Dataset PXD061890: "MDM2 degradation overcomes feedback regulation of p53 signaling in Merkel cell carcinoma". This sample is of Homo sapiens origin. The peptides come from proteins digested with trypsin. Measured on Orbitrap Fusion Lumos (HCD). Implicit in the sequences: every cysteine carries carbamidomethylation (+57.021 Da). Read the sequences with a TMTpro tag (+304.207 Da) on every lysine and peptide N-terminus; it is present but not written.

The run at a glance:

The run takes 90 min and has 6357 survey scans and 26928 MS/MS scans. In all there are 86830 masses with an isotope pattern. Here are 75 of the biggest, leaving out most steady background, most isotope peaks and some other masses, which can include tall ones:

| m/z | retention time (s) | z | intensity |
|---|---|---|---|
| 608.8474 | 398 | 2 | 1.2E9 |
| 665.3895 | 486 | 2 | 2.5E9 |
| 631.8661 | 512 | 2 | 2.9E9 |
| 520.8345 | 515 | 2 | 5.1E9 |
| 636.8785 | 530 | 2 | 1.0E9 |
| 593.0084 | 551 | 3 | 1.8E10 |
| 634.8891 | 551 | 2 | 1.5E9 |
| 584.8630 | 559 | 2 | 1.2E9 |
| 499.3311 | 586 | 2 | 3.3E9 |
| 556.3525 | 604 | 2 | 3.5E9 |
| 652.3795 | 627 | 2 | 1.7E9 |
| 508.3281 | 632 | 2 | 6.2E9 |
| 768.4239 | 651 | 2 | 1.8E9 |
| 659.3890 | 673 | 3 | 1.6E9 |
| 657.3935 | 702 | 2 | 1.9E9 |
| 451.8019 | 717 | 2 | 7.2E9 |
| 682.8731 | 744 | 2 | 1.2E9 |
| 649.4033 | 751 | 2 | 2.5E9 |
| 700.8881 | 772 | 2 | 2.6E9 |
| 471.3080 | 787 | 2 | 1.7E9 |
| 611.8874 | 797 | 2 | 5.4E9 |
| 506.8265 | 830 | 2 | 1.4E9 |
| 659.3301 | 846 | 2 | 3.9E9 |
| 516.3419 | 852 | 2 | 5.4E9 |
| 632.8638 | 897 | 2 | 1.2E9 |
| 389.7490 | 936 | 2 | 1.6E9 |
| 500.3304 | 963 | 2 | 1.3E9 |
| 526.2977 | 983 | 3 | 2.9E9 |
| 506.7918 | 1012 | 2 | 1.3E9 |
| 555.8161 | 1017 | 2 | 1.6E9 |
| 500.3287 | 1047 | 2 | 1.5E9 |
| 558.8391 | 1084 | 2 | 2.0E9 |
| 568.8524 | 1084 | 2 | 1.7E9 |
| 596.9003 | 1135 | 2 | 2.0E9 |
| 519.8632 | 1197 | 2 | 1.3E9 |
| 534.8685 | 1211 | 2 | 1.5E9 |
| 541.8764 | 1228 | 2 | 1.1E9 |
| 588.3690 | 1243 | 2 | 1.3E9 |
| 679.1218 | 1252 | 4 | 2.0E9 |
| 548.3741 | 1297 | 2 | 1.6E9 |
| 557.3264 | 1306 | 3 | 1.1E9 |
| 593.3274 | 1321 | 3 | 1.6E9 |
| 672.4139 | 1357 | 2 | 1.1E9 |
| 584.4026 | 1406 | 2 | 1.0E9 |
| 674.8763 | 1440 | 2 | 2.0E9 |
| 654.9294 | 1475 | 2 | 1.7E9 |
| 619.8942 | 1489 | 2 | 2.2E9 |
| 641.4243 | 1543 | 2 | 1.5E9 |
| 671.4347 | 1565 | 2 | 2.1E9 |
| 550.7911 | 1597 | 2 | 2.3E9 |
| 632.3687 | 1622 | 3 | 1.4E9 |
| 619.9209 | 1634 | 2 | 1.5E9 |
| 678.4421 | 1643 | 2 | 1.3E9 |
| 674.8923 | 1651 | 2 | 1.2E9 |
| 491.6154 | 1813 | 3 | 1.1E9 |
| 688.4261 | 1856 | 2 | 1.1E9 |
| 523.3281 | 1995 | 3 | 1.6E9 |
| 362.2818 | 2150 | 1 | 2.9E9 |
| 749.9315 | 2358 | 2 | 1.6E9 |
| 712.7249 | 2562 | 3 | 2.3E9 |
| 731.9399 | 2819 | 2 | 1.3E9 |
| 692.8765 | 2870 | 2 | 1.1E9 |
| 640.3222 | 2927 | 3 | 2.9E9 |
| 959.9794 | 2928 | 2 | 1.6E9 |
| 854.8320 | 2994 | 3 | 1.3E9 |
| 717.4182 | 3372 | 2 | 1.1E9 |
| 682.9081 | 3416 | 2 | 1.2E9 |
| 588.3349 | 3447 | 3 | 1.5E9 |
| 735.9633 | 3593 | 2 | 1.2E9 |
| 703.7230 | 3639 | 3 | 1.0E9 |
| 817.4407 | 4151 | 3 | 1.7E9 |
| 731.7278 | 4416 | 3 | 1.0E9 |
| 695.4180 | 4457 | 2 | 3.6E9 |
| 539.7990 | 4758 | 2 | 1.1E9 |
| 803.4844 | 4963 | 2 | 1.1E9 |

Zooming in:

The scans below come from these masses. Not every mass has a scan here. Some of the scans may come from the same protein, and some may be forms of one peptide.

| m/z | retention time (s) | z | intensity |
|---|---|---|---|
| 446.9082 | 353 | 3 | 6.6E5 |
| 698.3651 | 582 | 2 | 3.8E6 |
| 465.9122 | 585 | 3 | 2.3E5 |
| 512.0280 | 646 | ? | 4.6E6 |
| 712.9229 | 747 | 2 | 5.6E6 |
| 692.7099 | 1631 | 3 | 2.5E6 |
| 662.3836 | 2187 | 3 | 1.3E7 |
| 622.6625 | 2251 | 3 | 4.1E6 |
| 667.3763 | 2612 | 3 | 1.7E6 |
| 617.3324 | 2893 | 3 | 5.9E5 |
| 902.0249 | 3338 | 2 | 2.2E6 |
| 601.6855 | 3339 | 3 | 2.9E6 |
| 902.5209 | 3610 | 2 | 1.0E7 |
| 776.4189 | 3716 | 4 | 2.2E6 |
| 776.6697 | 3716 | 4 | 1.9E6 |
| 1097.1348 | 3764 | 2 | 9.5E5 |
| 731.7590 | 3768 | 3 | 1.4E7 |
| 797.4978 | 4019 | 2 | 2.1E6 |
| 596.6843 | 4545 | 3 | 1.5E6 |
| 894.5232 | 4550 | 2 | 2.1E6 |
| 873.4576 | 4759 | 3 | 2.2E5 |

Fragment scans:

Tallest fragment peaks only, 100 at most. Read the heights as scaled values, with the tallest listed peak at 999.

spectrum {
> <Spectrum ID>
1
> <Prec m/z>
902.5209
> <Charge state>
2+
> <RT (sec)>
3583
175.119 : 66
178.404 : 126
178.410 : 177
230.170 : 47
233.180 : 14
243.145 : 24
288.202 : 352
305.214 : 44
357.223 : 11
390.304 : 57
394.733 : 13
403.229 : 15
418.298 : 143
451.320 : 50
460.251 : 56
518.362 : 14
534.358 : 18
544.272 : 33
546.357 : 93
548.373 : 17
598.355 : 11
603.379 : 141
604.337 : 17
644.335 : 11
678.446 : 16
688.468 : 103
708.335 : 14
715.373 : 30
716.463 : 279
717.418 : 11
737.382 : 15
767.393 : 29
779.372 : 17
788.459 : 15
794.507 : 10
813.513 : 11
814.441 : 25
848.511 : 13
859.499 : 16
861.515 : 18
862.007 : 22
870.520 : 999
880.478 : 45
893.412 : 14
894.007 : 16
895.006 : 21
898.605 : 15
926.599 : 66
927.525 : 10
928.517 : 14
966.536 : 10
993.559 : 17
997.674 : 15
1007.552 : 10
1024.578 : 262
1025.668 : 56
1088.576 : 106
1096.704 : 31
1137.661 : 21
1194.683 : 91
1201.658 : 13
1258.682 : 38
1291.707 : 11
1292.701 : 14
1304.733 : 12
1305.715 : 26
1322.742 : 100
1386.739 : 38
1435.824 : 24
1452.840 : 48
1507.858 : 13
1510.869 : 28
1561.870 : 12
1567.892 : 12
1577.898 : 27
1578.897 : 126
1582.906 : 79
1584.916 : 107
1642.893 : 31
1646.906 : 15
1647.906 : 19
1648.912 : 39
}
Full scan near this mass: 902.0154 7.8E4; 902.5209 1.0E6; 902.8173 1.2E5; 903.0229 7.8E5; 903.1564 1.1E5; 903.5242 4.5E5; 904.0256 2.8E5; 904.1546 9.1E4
Putative peptide: LQGLPIVAGTM(+15.99)DIR
Probability: 99%
Not ruled out: nothing close
Protein: RNA-binding protein 12 (RBM12, Q9NTZ6)
Peak identities: y1 (175.119), y2 (288.202), intact tag (305.214), a1 (390.304), y3 (403.229), b1 (418.298), a2 (518.362), b2 (546.357), b3 (603.379), y6-CH4SO (644.335), a4 (688.468), y6 (708.335), y7-CH4SO (715.373), b4 (716.463), y7 (779.372), b5 (813.513), y8-CH4SO (814.441), p-CH4SO^2 (870.520), p-NH3^2 (894.007), a6 (898.605), b6 (926.599), y9-CH4SO (927.525), a7 (997.674), y10-CH4SO (1024.578), b7 (1025.668), y10 (1088.576), b8 (1096.704), y11-CH4SO (1137.661), y12-CH4SO (1194.683), y11 (1201.658), y12 (1258.682), y13-CH4SO (1322.742), y13 (1386.739), b12-CH4SO (1452.840)

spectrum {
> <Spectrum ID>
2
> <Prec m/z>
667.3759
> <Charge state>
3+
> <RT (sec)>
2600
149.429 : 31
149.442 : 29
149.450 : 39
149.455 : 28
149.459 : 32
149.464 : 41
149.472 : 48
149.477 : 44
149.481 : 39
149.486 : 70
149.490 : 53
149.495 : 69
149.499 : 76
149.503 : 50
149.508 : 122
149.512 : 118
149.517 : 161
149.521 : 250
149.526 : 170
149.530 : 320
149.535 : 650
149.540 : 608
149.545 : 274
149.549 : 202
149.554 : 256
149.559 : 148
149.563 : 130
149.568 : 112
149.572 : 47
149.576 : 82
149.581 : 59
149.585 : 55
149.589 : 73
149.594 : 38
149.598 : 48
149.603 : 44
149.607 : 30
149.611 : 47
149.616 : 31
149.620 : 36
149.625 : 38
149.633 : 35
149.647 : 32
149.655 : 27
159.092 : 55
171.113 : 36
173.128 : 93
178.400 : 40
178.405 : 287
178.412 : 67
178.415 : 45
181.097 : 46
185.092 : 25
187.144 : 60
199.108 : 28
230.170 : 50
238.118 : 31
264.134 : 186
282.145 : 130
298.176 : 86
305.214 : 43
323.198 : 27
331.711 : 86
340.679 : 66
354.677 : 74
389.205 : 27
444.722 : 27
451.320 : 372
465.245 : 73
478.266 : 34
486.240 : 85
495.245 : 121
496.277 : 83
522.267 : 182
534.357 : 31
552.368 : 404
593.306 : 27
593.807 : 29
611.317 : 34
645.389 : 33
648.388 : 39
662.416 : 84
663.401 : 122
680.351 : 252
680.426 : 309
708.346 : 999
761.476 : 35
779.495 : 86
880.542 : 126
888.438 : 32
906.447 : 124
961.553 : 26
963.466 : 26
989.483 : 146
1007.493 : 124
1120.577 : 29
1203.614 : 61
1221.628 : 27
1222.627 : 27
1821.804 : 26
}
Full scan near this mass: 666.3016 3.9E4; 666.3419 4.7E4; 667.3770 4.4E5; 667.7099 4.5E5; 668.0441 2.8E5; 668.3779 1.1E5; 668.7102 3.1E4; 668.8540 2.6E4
Putative peptide: CGWPTTITVQTK
Probability: 99%
Not ruled out: nothing close
Protein: E3 ubiquitin-protein ligase MYCBP2 (MYCBP2, O75592)
Peak identities: imm. W (159.092), intact tag (305.214), y3-H2O^2 (331.711), y1 (451.320), b1 (465.245), b2 (522.267), y2-H2O (534.357), y2 (552.368), y3-H2O (662.416), y3-NH3 (663.401), a3 (680.351), y3 (680.426), b3 (708.346), y4 (779.495), y5 (880.542), b5-H2O (888.438), b5 (906.447), b6-H2O (989.483), b6 (1007.493), b7 (1120.577), b8-H2O (1203.614), b8 (1221.628), b8 isotope (1222.627)

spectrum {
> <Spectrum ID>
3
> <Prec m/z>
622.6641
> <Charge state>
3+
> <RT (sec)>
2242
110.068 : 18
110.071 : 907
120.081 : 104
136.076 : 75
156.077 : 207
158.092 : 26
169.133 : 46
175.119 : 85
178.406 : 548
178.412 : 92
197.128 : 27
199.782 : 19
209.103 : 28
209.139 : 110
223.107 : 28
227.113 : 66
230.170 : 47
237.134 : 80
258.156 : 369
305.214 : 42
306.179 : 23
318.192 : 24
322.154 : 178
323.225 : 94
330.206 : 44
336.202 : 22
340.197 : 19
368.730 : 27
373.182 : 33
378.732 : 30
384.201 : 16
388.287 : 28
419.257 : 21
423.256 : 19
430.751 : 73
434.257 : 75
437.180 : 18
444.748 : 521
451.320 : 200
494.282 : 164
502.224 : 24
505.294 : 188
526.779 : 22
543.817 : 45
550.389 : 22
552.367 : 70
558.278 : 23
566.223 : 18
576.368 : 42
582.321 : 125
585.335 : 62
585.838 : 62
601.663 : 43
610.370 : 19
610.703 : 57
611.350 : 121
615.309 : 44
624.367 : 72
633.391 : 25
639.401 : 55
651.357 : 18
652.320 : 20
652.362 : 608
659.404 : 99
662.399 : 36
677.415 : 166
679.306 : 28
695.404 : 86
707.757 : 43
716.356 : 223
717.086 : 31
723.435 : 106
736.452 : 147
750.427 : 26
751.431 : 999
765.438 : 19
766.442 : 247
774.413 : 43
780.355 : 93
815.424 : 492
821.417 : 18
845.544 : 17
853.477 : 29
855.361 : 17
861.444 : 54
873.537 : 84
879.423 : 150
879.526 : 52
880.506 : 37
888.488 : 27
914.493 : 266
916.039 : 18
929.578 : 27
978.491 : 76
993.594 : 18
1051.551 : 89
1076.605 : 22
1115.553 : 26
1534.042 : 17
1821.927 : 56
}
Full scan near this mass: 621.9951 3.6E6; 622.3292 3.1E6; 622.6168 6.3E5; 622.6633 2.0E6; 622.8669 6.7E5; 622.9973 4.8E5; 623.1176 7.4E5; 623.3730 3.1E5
Putative peptide: EAFVHVVTLEDM(+15.99)R
Probability: 99%
Not ruled out: nothing close
Protein: RNA-binding protein 12 (RBM12, Q9NTZ6)
Peak identities: imm. H (110.071), imm. F (120.081), y1-NH3 (158.092), y1 (175.119), int(VH-CO) (209.139), int(VH) (237.134), y2-CH4SO (258.156), intact tag (305.214), y2 (322.154), int(VHV) (336.202), y3-CH4SO (373.182), int(FVH) (384.201), b1 (434.257), y3 (437.180), b5^2 (444.748), b6^2 (494.282), y4-CH4SO (502.224), b2 (505.294), b7^2 (543.817), y9^2 (558.278), y4 (566.223), b8-H2O^2 (585.335), b8-H2O^2 isotope (585.838), y5-CH4SO (615.309), a3 (624.367), b3 (652.362), y5 (679.306), y6-CH4SO (716.356), a4 (723.435), b4 (751.431), y6 (780.355), y7-CH4SO (815.424), y7 (879.423), b5 (888.488), y8-CH4SO (914.493), y8 (978.491), y9-CH4SO (1051.551), y9 (1115.553)
Probably mixed in: NYLALQSYCK (3+), giving y1 (451.320), b2 (582.321), y2 (611.350), b3 (695.404), b4 (766.442), y3 (774.413), y4 (861.444), b5 (879.526)

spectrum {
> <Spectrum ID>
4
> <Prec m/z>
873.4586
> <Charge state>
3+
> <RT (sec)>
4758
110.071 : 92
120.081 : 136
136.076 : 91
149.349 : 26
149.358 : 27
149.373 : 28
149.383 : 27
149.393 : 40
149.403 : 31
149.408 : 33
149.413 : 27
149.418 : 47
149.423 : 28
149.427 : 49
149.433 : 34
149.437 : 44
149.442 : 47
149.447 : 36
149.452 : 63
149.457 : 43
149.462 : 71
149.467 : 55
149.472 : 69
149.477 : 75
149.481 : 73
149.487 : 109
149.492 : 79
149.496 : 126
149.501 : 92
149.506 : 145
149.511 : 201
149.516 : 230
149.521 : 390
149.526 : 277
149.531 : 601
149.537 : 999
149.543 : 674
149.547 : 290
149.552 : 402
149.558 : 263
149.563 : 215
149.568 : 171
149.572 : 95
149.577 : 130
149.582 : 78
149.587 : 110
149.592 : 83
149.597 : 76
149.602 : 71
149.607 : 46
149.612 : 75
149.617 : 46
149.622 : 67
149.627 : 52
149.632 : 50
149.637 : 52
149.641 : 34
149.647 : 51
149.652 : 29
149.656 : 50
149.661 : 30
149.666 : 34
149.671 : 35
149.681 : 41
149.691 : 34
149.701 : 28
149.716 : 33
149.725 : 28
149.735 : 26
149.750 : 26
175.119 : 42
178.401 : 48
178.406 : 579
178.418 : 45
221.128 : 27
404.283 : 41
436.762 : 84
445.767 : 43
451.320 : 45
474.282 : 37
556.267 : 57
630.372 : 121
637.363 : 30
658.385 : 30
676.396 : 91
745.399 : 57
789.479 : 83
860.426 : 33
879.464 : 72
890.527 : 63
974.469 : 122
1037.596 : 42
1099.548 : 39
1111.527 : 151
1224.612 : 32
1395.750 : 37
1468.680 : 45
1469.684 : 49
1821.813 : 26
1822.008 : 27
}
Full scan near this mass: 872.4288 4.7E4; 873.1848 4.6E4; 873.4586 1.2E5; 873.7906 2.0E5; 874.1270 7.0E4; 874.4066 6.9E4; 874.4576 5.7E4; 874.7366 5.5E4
Putative peptide: VNGTITFIDEIHNDDGVWLR
Probability: 90%
Not ruled out: nothing close
Protein: E3 ubiquitin-protein ligase MYCBP2 (MYCBP2, O75592)
Peak identities: imm. H (110.071), imm. F (120.081), y1 (175.119), b1 (404.283), y3 (474.282), y9^2 (556.267), y5 (630.372), b4-H2O (658.385), b4 (676.396), y6 (745.399), b5 (789.479), y7 (860.426), b6 (890.527), y8 (974.469), b7 (1037.596), y9 (1111.527), y10 (1224.612), y12 (1468.680), y12 isotope (1469.684)

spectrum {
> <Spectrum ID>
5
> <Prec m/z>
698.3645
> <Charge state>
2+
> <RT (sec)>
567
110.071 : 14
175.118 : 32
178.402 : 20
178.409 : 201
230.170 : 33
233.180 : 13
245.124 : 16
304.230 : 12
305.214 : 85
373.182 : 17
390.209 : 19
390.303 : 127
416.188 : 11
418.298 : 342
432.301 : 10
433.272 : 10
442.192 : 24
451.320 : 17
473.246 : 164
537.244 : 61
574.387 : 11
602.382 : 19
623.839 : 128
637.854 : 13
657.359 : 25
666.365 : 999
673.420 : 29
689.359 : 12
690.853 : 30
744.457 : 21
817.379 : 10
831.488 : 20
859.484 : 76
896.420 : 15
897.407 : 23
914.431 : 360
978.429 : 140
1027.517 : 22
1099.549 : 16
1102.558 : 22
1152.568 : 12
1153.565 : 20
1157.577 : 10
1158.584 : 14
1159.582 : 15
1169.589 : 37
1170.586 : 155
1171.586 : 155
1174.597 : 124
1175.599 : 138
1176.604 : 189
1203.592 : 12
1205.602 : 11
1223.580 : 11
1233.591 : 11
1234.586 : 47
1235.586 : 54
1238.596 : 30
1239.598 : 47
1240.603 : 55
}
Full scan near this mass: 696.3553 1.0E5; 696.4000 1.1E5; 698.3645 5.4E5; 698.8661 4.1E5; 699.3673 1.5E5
Putative peptide: LPSAADM(+15.99)QSR
Probability: 99%
Not ruled out: nothing close
Protein: E3 ubiquitin-protein ligase MYCBP2 (MYCBP2, O75592)
Peak identities: y1 (175.118), y2-NH3 (245.124), intact tag (305.214), y3-NH3 (373.182), y3 (390.209), a1 (390.303), b1 (418.298), int(PSAAD) (442.192), y4-CH4SO (473.246), y4 (537.244), a3 (574.387), b3 (602.382), p-CH4SO^2 (666.365), b4 (673.420), p-H2O^2 (689.359), b5 (744.457), y8-CH4SO (817.379), a6 (831.488), b6 (859.484), y9-CH4SO (914.431), y9 (978.429), b9-H2O (1203.592)

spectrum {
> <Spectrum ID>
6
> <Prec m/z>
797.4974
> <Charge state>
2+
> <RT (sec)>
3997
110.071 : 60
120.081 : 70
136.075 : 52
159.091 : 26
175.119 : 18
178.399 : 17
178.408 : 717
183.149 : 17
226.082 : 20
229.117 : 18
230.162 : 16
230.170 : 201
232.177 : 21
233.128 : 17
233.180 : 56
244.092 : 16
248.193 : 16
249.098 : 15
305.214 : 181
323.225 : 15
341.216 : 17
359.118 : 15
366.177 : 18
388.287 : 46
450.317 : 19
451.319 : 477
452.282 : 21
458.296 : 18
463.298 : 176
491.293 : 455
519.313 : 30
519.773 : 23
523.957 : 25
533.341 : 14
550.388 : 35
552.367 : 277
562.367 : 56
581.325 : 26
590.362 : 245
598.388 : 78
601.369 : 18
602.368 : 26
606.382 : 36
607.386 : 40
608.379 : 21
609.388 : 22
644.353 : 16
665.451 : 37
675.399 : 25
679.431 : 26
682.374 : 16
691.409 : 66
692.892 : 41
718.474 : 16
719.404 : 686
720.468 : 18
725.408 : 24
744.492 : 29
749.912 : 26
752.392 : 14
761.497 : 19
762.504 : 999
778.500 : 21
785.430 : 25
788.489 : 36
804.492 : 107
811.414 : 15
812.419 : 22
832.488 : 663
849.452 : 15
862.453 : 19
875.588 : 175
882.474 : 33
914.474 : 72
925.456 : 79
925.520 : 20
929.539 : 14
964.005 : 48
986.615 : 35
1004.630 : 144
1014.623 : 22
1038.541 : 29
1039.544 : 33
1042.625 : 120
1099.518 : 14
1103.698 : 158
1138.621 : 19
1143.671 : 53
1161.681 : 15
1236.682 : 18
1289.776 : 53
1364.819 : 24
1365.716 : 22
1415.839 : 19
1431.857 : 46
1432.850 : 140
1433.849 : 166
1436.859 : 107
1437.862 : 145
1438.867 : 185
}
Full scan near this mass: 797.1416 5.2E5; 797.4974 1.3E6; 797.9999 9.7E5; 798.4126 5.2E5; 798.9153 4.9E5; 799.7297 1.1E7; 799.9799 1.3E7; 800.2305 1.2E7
Putative peptide: WVELPITK
Probability: 99%
Not ruled out: nothing close
Protein: E3 ubiquitin-protein ligase MYCBP2 (MYCBP2, O75592)
Peak identities: imm. W (159.091), int(VE) (229.117), intact tag (305.214), y1 (451.319), a1 (463.298), b1 (491.293), y2 (552.367), a2 (562.367), b2 (590.362), y3 (665.451), a3 (691.409), b3 (719.404), y4-H2O (744.492), y4 (762.504), p-H2O^2 (788.489), a4 (804.492), b4 (832.488), y5 (875.588), b5 (929.539), y6-H2O (986.615), y6 (1004.630), a6 (1014.623), b6 (1042.625), y7 (1103.698), b7 (1143.671)

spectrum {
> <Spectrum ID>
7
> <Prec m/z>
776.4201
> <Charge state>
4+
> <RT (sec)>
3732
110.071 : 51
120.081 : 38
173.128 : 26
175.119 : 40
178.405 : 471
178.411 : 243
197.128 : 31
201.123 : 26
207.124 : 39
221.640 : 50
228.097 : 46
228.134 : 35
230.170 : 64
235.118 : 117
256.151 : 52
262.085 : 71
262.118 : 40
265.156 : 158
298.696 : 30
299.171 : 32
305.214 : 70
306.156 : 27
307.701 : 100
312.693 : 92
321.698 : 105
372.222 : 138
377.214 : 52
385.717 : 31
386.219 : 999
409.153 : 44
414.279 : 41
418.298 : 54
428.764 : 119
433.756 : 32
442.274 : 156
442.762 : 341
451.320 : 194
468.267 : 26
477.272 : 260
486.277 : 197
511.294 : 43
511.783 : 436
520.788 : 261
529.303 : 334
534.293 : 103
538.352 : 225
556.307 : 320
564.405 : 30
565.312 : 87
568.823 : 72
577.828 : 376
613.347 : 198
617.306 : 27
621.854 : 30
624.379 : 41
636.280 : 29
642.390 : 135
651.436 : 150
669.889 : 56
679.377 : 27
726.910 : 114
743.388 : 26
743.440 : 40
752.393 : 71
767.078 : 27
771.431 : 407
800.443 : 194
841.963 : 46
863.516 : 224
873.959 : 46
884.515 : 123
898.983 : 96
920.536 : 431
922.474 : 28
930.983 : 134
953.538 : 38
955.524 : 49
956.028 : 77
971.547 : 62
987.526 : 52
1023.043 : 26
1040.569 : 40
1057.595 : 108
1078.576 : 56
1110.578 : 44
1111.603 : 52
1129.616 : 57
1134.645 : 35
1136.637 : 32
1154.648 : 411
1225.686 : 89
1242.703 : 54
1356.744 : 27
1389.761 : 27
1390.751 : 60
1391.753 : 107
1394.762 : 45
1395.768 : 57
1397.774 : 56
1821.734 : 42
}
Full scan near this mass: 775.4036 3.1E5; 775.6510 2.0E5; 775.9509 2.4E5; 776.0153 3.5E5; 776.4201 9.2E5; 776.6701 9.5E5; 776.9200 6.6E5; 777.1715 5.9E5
Putative peptide: HSLEISSALNM(+15.99)FNIAPHGPDISK
Probability: 99%
Not ruled out: nothing close
Protein: E3 ubiquitin-protein ligase MYCBP2 (MYCBP2, O75592)
Peak identities: imm. H (110.071), imm. F (120.081), int(SL-CO) (173.128), int(SL) (201.123), int(PH-CO) (207.124), b1^2 (221.640), int(LN) (228.134), int(PH) (235.118), b2-H2O^2 (256.151), int(NM(+15.99)) (262.085), int(FN) (262.118), b2^2 (265.156), int(ALN) (299.171), intact tag (305.214), int(APH) (306.156), b3-H2O^2 (312.693), b3^2 (321.698), b4-H2O^2 (377.214), b4^2 (386.219), int(NM(+15.99)F) (409.153), a1 (414.279), b5-H2O^2 (433.756), b1 (442.274), b5^2 (442.762), y1 (451.320), b6-H2O^2 (477.272), b6^2 (486.277), b2-H2O (511.294), b7-H2O^2 (520.788), b2 (529.303), y2 (538.352), b8-H2O^2 (556.307), b8^2 (565.312), y8-H2O^2 (568.823), y8^2 (577.828), y9^2 (613.347), int(PHGPDI) (617.306), b9^2 (621.854), b3-H2O (624.379), b3 (642.390), y3 (651.436), y10^2 (669.889), y11^2 (726.910), b11-H2O^2 (743.388), a4 (743.440), b11^2 (752.393), b4 (771.431), y12^2 (800.443), y13-CH4SO^2 (841.963), y5 (863.516), y13^2 (873.959), b5 (884.515), y14-CH4SO^2 (898.983), y6 (920.536), y14-NH3^2 (922.474), y14^2 (930.983), b6-H2O (953.538), y15-CH4SO^2 (955.524), y15-CH4SO^2 isotope (956.028), b6 (971.547), y15^2 (987.526), y16^2 (1023.043), b7-H2O (1040.569), y7 (1057.595), b8-H2O (1111.603), b8 (1129.616), y8-H2O (1136.637), y8 (1154.648), y9 (1225.686), b9 (1242.703), b10 (1356.744)

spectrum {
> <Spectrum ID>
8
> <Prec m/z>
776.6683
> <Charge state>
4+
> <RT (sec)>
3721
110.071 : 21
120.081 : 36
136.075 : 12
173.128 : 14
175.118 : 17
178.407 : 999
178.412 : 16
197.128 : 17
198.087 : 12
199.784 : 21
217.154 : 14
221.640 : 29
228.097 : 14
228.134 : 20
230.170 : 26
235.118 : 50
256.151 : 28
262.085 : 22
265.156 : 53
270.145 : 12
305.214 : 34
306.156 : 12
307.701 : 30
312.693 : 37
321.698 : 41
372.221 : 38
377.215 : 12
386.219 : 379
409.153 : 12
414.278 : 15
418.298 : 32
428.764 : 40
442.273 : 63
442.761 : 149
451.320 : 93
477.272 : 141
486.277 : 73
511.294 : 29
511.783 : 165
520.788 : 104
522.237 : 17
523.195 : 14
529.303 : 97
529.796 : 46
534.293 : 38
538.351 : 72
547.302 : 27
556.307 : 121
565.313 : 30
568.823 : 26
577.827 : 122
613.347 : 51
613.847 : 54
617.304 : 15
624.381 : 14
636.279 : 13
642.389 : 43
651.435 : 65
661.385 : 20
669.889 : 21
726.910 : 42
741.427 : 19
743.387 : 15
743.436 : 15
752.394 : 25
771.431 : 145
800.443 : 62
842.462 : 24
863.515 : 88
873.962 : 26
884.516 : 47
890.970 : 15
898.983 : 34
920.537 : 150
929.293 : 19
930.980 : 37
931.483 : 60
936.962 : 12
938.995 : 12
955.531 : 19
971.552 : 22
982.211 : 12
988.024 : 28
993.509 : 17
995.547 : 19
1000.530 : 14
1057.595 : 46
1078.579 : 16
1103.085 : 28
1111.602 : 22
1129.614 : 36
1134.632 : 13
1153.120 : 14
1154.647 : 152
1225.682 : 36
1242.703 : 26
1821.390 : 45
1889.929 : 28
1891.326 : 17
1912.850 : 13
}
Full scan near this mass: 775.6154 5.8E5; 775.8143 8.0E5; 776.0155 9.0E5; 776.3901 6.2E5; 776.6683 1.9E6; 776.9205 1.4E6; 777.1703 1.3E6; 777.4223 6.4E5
Putative peptide: HSLEISSALNM(+15.99)FNIAPHGPDISK via the M+1 peak
Probability: 95%
Not ruled out: nothing close
Protein: E3 ubiquitin-protein ligase MYCBP2 (MYCBP2, O75592)
Peak identities: imm. H (110.071), imm. F (120.081), b1^2 (221.640), int(LN) (228.134), int(PH) (235.118), b2-H2O^2 (256.151), int(NM(+15.99)) (262.085), b2^2 (265.156), intact tag (305.214), int(APH) (306.156), b3-H2O^2 (312.693), b3^2 (321.698), b4-H2O^2 (377.215), b4^2 (386.219), int(NM(+15.99)F) (409.153), a1 (414.278), b1 (442.273), b5^2 (442.761), y1 (451.320), b6-H2O^2 (477.272), b6^2 (486.277), b2-H2O (511.294), b7-H2O^2 (520.788), int(LNM(+15.99)F) (522.237), int(NM(+15.99)FN) (523.195), b2 (529.303), b7^2 (529.796), y2 (538.351), b8-H2O^2 (556.307), b8^2 (565.313), y8-H2O^2 (568.823), y8^2 (577.827), y9^2 (613.347), y9^2 isotope (613.847), int(PHGPDI) (617.304), b3-H2O (624.381), b3 (642.389), y3 (651.435), y10^2 (669.889), y11^2 (726.910), b11-H2O^2 (743.387), a4 (743.436), b11^2 (752.394), b4 (771.431), y12^2 (800.443), y5 (863.515), y13^2 (873.962), b5 (884.516), y14-CH4SO^2 (898.983), y6 (920.537), y14^2 (930.980), y14^2 isotope (931.483), b6 (971.552), y7 (1057.595), b8-H2O (1111.602), b8 (1129.614), y8 (1154.647), y9 (1225.682), b9 (1242.703)

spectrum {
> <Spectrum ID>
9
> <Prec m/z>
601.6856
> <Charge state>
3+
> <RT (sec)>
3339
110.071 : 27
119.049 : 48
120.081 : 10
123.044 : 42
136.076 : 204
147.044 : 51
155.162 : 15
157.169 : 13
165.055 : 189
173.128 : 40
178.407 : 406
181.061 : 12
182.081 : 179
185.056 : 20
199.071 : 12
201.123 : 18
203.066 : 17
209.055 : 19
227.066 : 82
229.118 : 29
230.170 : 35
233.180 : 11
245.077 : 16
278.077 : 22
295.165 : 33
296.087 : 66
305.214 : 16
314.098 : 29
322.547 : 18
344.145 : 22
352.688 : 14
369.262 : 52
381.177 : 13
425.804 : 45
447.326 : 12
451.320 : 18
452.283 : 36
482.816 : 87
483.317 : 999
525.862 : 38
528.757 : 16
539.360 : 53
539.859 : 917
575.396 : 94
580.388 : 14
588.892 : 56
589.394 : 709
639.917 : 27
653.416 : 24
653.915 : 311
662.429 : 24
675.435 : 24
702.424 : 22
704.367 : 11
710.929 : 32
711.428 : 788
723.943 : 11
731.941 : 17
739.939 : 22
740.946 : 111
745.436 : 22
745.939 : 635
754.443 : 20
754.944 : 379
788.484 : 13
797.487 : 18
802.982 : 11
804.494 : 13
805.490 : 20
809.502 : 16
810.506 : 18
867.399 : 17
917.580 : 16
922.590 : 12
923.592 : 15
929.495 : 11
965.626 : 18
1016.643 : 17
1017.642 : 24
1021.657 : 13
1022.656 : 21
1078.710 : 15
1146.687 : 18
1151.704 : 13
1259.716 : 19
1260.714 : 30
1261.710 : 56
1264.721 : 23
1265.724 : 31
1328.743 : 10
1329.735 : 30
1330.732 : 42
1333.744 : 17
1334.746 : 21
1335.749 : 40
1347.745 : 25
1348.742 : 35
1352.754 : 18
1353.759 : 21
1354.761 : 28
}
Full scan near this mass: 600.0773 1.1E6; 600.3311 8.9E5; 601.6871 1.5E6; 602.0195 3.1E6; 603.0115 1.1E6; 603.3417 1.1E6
Putative peptide: KLDIVEDSIY
Probability: 99%
Not ruled out: nothing close
Protein: RNA-binding protein 12 (RBM12, Q9NTZ6)
Peak identities: imm. Y (136.076), int(SI-CO) (173.128), y1 (182.081), int(DS-H2O) (185.056), int(SI) (201.123), int(DS) (203.066), int(ED-H2O) (227.066), int(LD) (229.118), int(ED) (245.077), y2 (295.165), intact tag (305.214), int(VED) (344.145), b1^2 (369.262), b2^2 (425.804), b3^2 (483.317), b4^2 (539.859), b5-H2O^2 (580.388), b5^2 (589.394), b6^2 (653.915), b7-H2O^2 (702.424), b7^2 (711.428), b8-H2O^2 (745.939), b8^2 (754.944), b3 (965.626), b4 (1078.710)

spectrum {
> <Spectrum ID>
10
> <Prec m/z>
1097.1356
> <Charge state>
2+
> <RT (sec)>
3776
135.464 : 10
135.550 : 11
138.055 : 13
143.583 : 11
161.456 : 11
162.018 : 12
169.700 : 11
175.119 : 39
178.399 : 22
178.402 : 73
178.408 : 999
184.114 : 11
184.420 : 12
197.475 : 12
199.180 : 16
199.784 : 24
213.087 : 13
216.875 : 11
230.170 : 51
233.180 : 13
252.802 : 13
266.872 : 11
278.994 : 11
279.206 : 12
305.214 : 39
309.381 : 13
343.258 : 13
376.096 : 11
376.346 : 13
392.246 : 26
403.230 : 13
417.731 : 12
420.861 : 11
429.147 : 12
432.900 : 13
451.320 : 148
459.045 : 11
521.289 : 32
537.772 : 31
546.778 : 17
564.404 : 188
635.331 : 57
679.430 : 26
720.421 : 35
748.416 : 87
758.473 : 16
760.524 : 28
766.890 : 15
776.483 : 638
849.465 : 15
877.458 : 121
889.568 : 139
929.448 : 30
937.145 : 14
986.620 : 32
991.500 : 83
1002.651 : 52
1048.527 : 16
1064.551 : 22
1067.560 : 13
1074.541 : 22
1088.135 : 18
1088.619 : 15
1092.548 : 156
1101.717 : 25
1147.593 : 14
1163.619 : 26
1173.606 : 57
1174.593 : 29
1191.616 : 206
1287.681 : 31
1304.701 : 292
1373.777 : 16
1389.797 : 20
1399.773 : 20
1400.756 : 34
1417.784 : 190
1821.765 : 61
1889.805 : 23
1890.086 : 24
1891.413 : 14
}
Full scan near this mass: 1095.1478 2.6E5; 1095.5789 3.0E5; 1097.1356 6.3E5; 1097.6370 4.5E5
Putative peptide: SENLENTVIIPDIK
Probability: 99%
Not ruled out: nothing close
Protein: E3 ubiquitin-protein ligase MYCBP2 (MYCBP2, O75592)
Peak identities: int(PD) (213.087), intact tag (305.214), b1 (392.246), y1 (451.320), b2 (521.289), y2 (564.404), b3 (635.331), y3 (679.430), a4 (720.421), b4 (748.416), y4-H2O (758.473), y4 (776.483), a5 (849.465), b5 (877.458), y5 (889.568), b6 (991.500), y6 (1002.651), a7 (1064.551), b7-H2O (1074.541), p-H2O^2 (1088.135), p-NH3^2 (1088.619), b7 (1092.548), y7 (1101.717), a8 (1163.619), b8-H2O (1173.606), b8-NH3 (1174.593), b8 (1191.616), b9-NH3 (1287.681), b9 (1304.701), a10 (1389.797), b10-H2O (1399.773), b10-NH3 (1400.756), b10 (1417.784)

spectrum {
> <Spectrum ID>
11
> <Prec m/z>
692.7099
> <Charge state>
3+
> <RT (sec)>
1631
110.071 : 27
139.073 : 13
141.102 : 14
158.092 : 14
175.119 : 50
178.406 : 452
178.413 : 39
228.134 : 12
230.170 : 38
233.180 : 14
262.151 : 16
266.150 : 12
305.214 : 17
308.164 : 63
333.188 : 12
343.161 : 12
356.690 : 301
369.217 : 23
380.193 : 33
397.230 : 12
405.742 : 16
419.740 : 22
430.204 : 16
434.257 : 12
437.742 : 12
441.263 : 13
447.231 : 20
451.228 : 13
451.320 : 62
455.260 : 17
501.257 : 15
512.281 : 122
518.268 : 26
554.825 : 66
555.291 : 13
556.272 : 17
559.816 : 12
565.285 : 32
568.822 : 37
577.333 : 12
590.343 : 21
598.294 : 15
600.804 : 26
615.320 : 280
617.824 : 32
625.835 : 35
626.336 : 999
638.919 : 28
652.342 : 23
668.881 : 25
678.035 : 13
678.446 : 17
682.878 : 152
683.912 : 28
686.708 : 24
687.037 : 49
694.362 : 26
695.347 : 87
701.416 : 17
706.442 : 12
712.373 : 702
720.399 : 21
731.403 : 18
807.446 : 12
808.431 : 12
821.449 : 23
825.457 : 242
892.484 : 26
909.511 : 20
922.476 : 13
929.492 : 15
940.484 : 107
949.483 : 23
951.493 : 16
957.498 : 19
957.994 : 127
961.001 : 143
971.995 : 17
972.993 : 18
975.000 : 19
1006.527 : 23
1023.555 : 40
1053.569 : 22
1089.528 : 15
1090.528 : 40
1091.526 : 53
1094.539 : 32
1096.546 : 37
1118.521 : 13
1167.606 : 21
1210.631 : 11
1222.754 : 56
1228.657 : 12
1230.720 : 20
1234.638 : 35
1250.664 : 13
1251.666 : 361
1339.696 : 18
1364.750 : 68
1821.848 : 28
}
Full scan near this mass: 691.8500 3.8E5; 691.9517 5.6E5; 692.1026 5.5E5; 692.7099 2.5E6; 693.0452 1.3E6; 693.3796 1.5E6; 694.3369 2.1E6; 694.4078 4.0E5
Putative peptide: RFETANLDIPPANASR
Probability: 99%
Not ruled out: nothing close
Protein: RNA-binding protein 12 (RBM12, Q9NTZ6)
Peak identities: y1-NH3 (158.092), y1 (175.119), int(NL) (228.134), y2 (262.151), int(PPA) (266.150), intact tag (305.214), y6^2 (308.164), y3 (333.188), int(NLD) (343.161), y7^2 (356.690), b3^2 (369.217), int(PPAN) (380.193), b4^2 (419.740), y4-NH3 (430.204), y4 (447.231), int(PPANA) (451.228), b5^2 (455.260), b6^2 (512.281), y5 (518.268), b7-H2O^2 (559.816), b7^2 (568.822), y6-NH3 (598.294), y6 (615.320), b8-NH3^2 (617.824), b8^2 (626.336), b9^2 (682.878), p-H2O^3 (686.708), p-NH3^3 (687.037), y7-H2O (694.362), y7-NH3 (695.347), y7 (712.373), b3-NH3 (720.399), b10^2 (731.403), y8-H2O (807.446), y8-NH3 (808.431), b4-NH3 (821.449), y8 (825.457), b5-NH3 (892.484), b5 (909.511), y9-H2O (922.476), y9 (940.484), b6-NH3 (1006.527), b6 (1023.555), y10 (1053.569), y11 (1167.606), b8-NH3 (1234.638), b8 (1251.666), y13 (1339.696), b9 (1364.750)

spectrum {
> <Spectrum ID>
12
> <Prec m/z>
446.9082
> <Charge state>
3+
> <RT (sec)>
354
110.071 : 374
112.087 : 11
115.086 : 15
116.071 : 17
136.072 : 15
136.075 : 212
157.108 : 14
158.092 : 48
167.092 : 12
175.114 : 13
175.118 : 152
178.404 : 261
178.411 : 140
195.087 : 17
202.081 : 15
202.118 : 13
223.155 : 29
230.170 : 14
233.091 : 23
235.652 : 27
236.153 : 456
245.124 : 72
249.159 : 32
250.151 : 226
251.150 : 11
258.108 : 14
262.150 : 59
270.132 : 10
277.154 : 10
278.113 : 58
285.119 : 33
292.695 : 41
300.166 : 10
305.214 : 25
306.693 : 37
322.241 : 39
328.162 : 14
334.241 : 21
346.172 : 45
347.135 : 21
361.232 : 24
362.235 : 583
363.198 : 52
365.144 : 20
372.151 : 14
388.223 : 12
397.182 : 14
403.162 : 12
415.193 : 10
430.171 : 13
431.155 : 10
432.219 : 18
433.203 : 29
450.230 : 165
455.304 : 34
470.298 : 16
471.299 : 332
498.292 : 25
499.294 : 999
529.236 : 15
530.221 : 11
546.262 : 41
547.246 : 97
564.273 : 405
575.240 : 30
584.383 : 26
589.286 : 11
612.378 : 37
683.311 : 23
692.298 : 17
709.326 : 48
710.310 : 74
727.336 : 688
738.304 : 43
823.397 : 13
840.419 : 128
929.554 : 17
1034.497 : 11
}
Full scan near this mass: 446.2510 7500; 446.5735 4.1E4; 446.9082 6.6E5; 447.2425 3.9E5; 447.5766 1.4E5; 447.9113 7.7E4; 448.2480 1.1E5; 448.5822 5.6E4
Putative peptide: GHIYNSTSR
Probability: 99%
Not ruled out: nothing close
Protein: E3 ubiquitin-protein ligase MYCBP2 (MYCBP2, O75592)
Peak identities: imm. H (110.071), imm. R-NH3 (112.087), imm. Y (136.075), y1-H2O (157.108), y1-NH3 (158.092), y1 (175.118), int(NS) (202.081), int(HI-CO) (223.155), y2-NH3 (245.124), int(IY-CO) (249.159), b2^2 (250.151), int(HI) (251.150), y2 (262.150), int(IY) (277.154), int(YN) (278.113), intact tag (305.214), b3^2 (306.693), a1 (334.241), y3-NH3 (346.172), int(YNS-H2O) (347.135), b1 (362.235), y3 (363.198), int(YNS) (365.144), b4^2 (388.223), y4-H2O (432.219), y4-NH3 (433.203), y4 (450.230), a2 (471.299), b2 (499.294), y5-H2O (546.262), y5-NH3 (547.246), y5 (564.273), a3 (584.383), b3 (612.378), y6-H2O (709.326), y6-NH3 (710.310), y6 (727.336), y7-NH3 (823.397), y7 (840.419)

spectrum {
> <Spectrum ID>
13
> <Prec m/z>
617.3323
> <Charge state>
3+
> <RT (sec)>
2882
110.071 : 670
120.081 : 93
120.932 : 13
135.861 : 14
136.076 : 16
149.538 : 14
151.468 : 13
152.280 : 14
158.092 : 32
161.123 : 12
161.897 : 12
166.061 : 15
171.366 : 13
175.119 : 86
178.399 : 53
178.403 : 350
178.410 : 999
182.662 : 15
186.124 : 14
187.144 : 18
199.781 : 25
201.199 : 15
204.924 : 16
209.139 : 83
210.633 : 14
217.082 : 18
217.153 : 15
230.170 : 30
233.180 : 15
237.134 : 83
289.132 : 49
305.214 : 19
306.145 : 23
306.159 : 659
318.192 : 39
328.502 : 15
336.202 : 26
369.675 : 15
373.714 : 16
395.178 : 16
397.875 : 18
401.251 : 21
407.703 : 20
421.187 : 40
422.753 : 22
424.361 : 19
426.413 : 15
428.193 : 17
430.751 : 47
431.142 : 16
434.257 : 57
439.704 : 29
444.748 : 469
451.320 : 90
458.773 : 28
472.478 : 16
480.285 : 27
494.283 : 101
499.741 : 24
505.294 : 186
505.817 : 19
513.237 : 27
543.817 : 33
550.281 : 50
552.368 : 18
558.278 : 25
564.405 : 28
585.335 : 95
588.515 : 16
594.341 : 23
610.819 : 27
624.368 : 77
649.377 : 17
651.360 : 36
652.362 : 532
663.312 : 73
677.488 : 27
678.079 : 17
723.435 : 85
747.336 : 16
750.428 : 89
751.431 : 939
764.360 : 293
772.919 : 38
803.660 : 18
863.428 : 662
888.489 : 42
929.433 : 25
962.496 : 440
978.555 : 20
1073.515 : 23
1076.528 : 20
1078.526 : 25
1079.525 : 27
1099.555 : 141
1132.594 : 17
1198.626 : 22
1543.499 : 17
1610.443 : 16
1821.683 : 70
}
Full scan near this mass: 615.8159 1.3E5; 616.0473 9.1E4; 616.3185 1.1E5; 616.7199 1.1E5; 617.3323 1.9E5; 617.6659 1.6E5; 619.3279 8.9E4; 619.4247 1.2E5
Compared with scan 3, the neutral mass is about 16.00 Da lighter. Recurring here: scan 3's b2, b3, b4, b5, b5^2, b6^2, b7^2 and y1. Moved by the same mass: that scan's y2 to 306.159, y3 to 421.187, y5 to 663.312, y6 to 764.360, y7 to 863.428.
Putative peptide: EAFVHVVTLEDMR
Probability: 99%
Not ruled out: nothing close
Protein: RNA-binding protein 12 (RBM12, Q9NTZ6)
Peak identities: imm. H (110.071), imm. F (120.081), y1-NH3 (158.092), y1 (175.119), int(VH-CO) (209.139), int(VH) (237.134), y2-NH3 (289.132), intact tag (305.214), y2 (306.159), int(VHV) (336.202), y3 (421.187), b1 (434.257), b5^2 (444.748), b6^2 (494.283), b2 (505.294), b7^2 (543.817), y9^2 (550.281), b8-H2O^2 (585.335), b8^2 (594.341), a3 (624.368), b3 (652.362), y5 (663.312), a4 (723.435), y6-NH3 (747.336), b4 (751.431), y6 (764.360), b11^2 (772.919), y7 (863.428), b5 (888.489), y8 (962.496), y9 (1099.555), y10 (1198.626)

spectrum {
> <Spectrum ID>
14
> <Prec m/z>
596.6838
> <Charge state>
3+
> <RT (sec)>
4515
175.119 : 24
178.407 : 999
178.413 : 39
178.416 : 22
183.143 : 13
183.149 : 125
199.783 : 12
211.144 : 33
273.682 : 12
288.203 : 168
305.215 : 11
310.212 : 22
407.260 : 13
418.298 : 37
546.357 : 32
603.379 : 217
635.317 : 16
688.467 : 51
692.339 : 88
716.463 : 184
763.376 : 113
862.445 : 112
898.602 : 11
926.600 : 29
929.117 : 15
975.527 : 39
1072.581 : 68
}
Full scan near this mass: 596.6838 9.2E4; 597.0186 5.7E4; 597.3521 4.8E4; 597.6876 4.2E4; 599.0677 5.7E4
Relative to scan 1, this peptide measures about 16.00 Da lighter. Shared peaks include that scan's b1, b2, b3, b4, b6, y1 and y2. Shifted by that mass: that scan's y6 to 692.339, y7 to 763.376, y10 to 1072.581.
Putative peptide: LQGLPIVAGTMDIR
Probability: 99%
Not ruled out: nothing close
Protein: RNA-binding protein 12 (RBM12, Q9NTZ6)
Peak identities: y1 (175.119), int(LP-CO) (183.149), int(LP) (211.144), y2 (288.203), intact tag (305.215), int(PIV) (310.212), b1 (418.298), b2 (546.357), b3 (603.379), y5 (635.317), a4 (688.467), y6 (692.339), b4 (716.463), y7 (763.376), y8 (862.445), a6 (898.602), b6 (926.600), y9 (975.527), y10 (1072.581)

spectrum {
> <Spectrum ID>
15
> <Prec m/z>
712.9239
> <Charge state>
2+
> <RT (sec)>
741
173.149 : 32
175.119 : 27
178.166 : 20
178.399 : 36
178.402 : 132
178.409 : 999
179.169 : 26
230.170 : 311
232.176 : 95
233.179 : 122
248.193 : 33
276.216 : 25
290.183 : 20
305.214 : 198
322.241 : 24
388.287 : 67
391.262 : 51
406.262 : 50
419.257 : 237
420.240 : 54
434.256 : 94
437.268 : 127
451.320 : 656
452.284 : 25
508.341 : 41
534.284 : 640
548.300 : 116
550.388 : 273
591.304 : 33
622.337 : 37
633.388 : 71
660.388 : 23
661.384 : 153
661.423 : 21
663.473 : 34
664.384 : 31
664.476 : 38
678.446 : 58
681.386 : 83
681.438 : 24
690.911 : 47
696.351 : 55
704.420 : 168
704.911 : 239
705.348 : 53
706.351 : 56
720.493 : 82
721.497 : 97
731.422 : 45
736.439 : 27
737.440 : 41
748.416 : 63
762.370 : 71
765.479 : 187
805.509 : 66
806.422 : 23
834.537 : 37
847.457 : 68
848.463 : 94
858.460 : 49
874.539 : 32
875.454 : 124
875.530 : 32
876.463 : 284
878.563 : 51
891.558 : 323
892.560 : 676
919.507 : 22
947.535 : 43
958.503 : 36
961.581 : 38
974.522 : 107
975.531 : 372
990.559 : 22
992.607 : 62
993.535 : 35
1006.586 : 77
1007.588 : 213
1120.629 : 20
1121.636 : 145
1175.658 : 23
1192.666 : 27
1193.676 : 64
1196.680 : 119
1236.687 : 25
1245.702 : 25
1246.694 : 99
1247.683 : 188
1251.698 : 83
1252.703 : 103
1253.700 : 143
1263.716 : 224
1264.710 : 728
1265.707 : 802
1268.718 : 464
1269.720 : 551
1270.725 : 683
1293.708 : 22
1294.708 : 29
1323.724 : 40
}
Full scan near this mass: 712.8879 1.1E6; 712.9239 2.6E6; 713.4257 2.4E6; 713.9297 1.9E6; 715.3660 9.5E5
Putative peptide: NN(+0.98)GNGLVK
Probability: 99%
Not ruled out: nothing close
Protein: RNA-binding protein 12 (RBM12, Q9NTZ6)
Peak identities: intact tag (305.214), a1 (391.262), b1 (419.257), y1 (451.320), b2 (534.284), y2 (550.388), b3 (591.304), y3 (663.473), b4 (705.348), y4 (720.493), b5 (762.370), y5 (834.537), a6 (847.457), y6-NH3 (874.539), b6 (875.454), y6 (891.558), b7 (974.522), y7 (1006.586)

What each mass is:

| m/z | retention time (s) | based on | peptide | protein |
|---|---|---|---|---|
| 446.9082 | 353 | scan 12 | GHIYNSTSR | MYCBP2 |
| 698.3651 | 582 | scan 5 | LPSAADM(+15.99)QSR | MYCBP2 |
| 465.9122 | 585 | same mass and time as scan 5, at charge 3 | LPSAADM(+15.99)QSR | MYCBP2 |
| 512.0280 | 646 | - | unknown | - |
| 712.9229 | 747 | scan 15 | NN(+0.98)GNGLVK | RBM12 |
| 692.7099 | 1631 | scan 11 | RFETANLDIPPANASR | RBM12 |
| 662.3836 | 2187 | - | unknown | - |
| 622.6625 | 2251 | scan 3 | EAFVHVVTLEDM(+15.99)R | RBM12 |
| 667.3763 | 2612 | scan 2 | CGWPTTITVQTK | MYCBP2 |
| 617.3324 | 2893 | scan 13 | EAFVHVVTLEDMR | RBM12 |
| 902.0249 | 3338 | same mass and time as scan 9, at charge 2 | KLDIVEDSIY | RBM12 |
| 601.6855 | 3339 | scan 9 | KLDIVEDSIY | RBM12 |
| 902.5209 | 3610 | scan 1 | LQGLPIVAGTM(+15.99)DIR | RBM12 |
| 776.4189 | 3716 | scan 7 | HSLEISSALNM(+15.99)FNIAPHGPDISK | MYCBP2 |
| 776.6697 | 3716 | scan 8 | HSLEISSALNM(+15.99)FNIAPHGPDISK via the M+1 peak | MYCBP2 |
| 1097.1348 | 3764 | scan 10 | SENLENTVIIPDIK | MYCBP2 |
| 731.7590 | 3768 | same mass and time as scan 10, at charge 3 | SENLENTVIIPDIK | MYCBP2 |
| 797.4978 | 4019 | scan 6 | WVELPITK | MYCBP2 |
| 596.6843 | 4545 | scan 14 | LQGLPIVAGTMDIR | RBM12 |
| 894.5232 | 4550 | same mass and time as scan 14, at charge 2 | LQGLPIVAGTMDIR | RBM12 |
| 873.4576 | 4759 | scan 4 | VNGTITFIDEIHNDDGVWLR | MYCBP2 |

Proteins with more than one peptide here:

- Scans 1, 3, 9, 11, 13, 14 and 15: 5 peptides of RNA-binding protein 12 (RBM12, Q9NTZ6). These scans cover residues 7-20, 89-104, 342-349, 452-461 and 613-625 of its 932 residues.
- Scans 2, 4, 5, 6, 7, 8, 10 and 12: 7 peptides of E3 ubiquitin-protein ligase MYCBP2 (MYCBP2, O75592). These scans cover residues 127-140, 397-405, 571-578, 1159-1168, 2281-2292, 2497-2516 and 3089-3111 of its 4678 residues.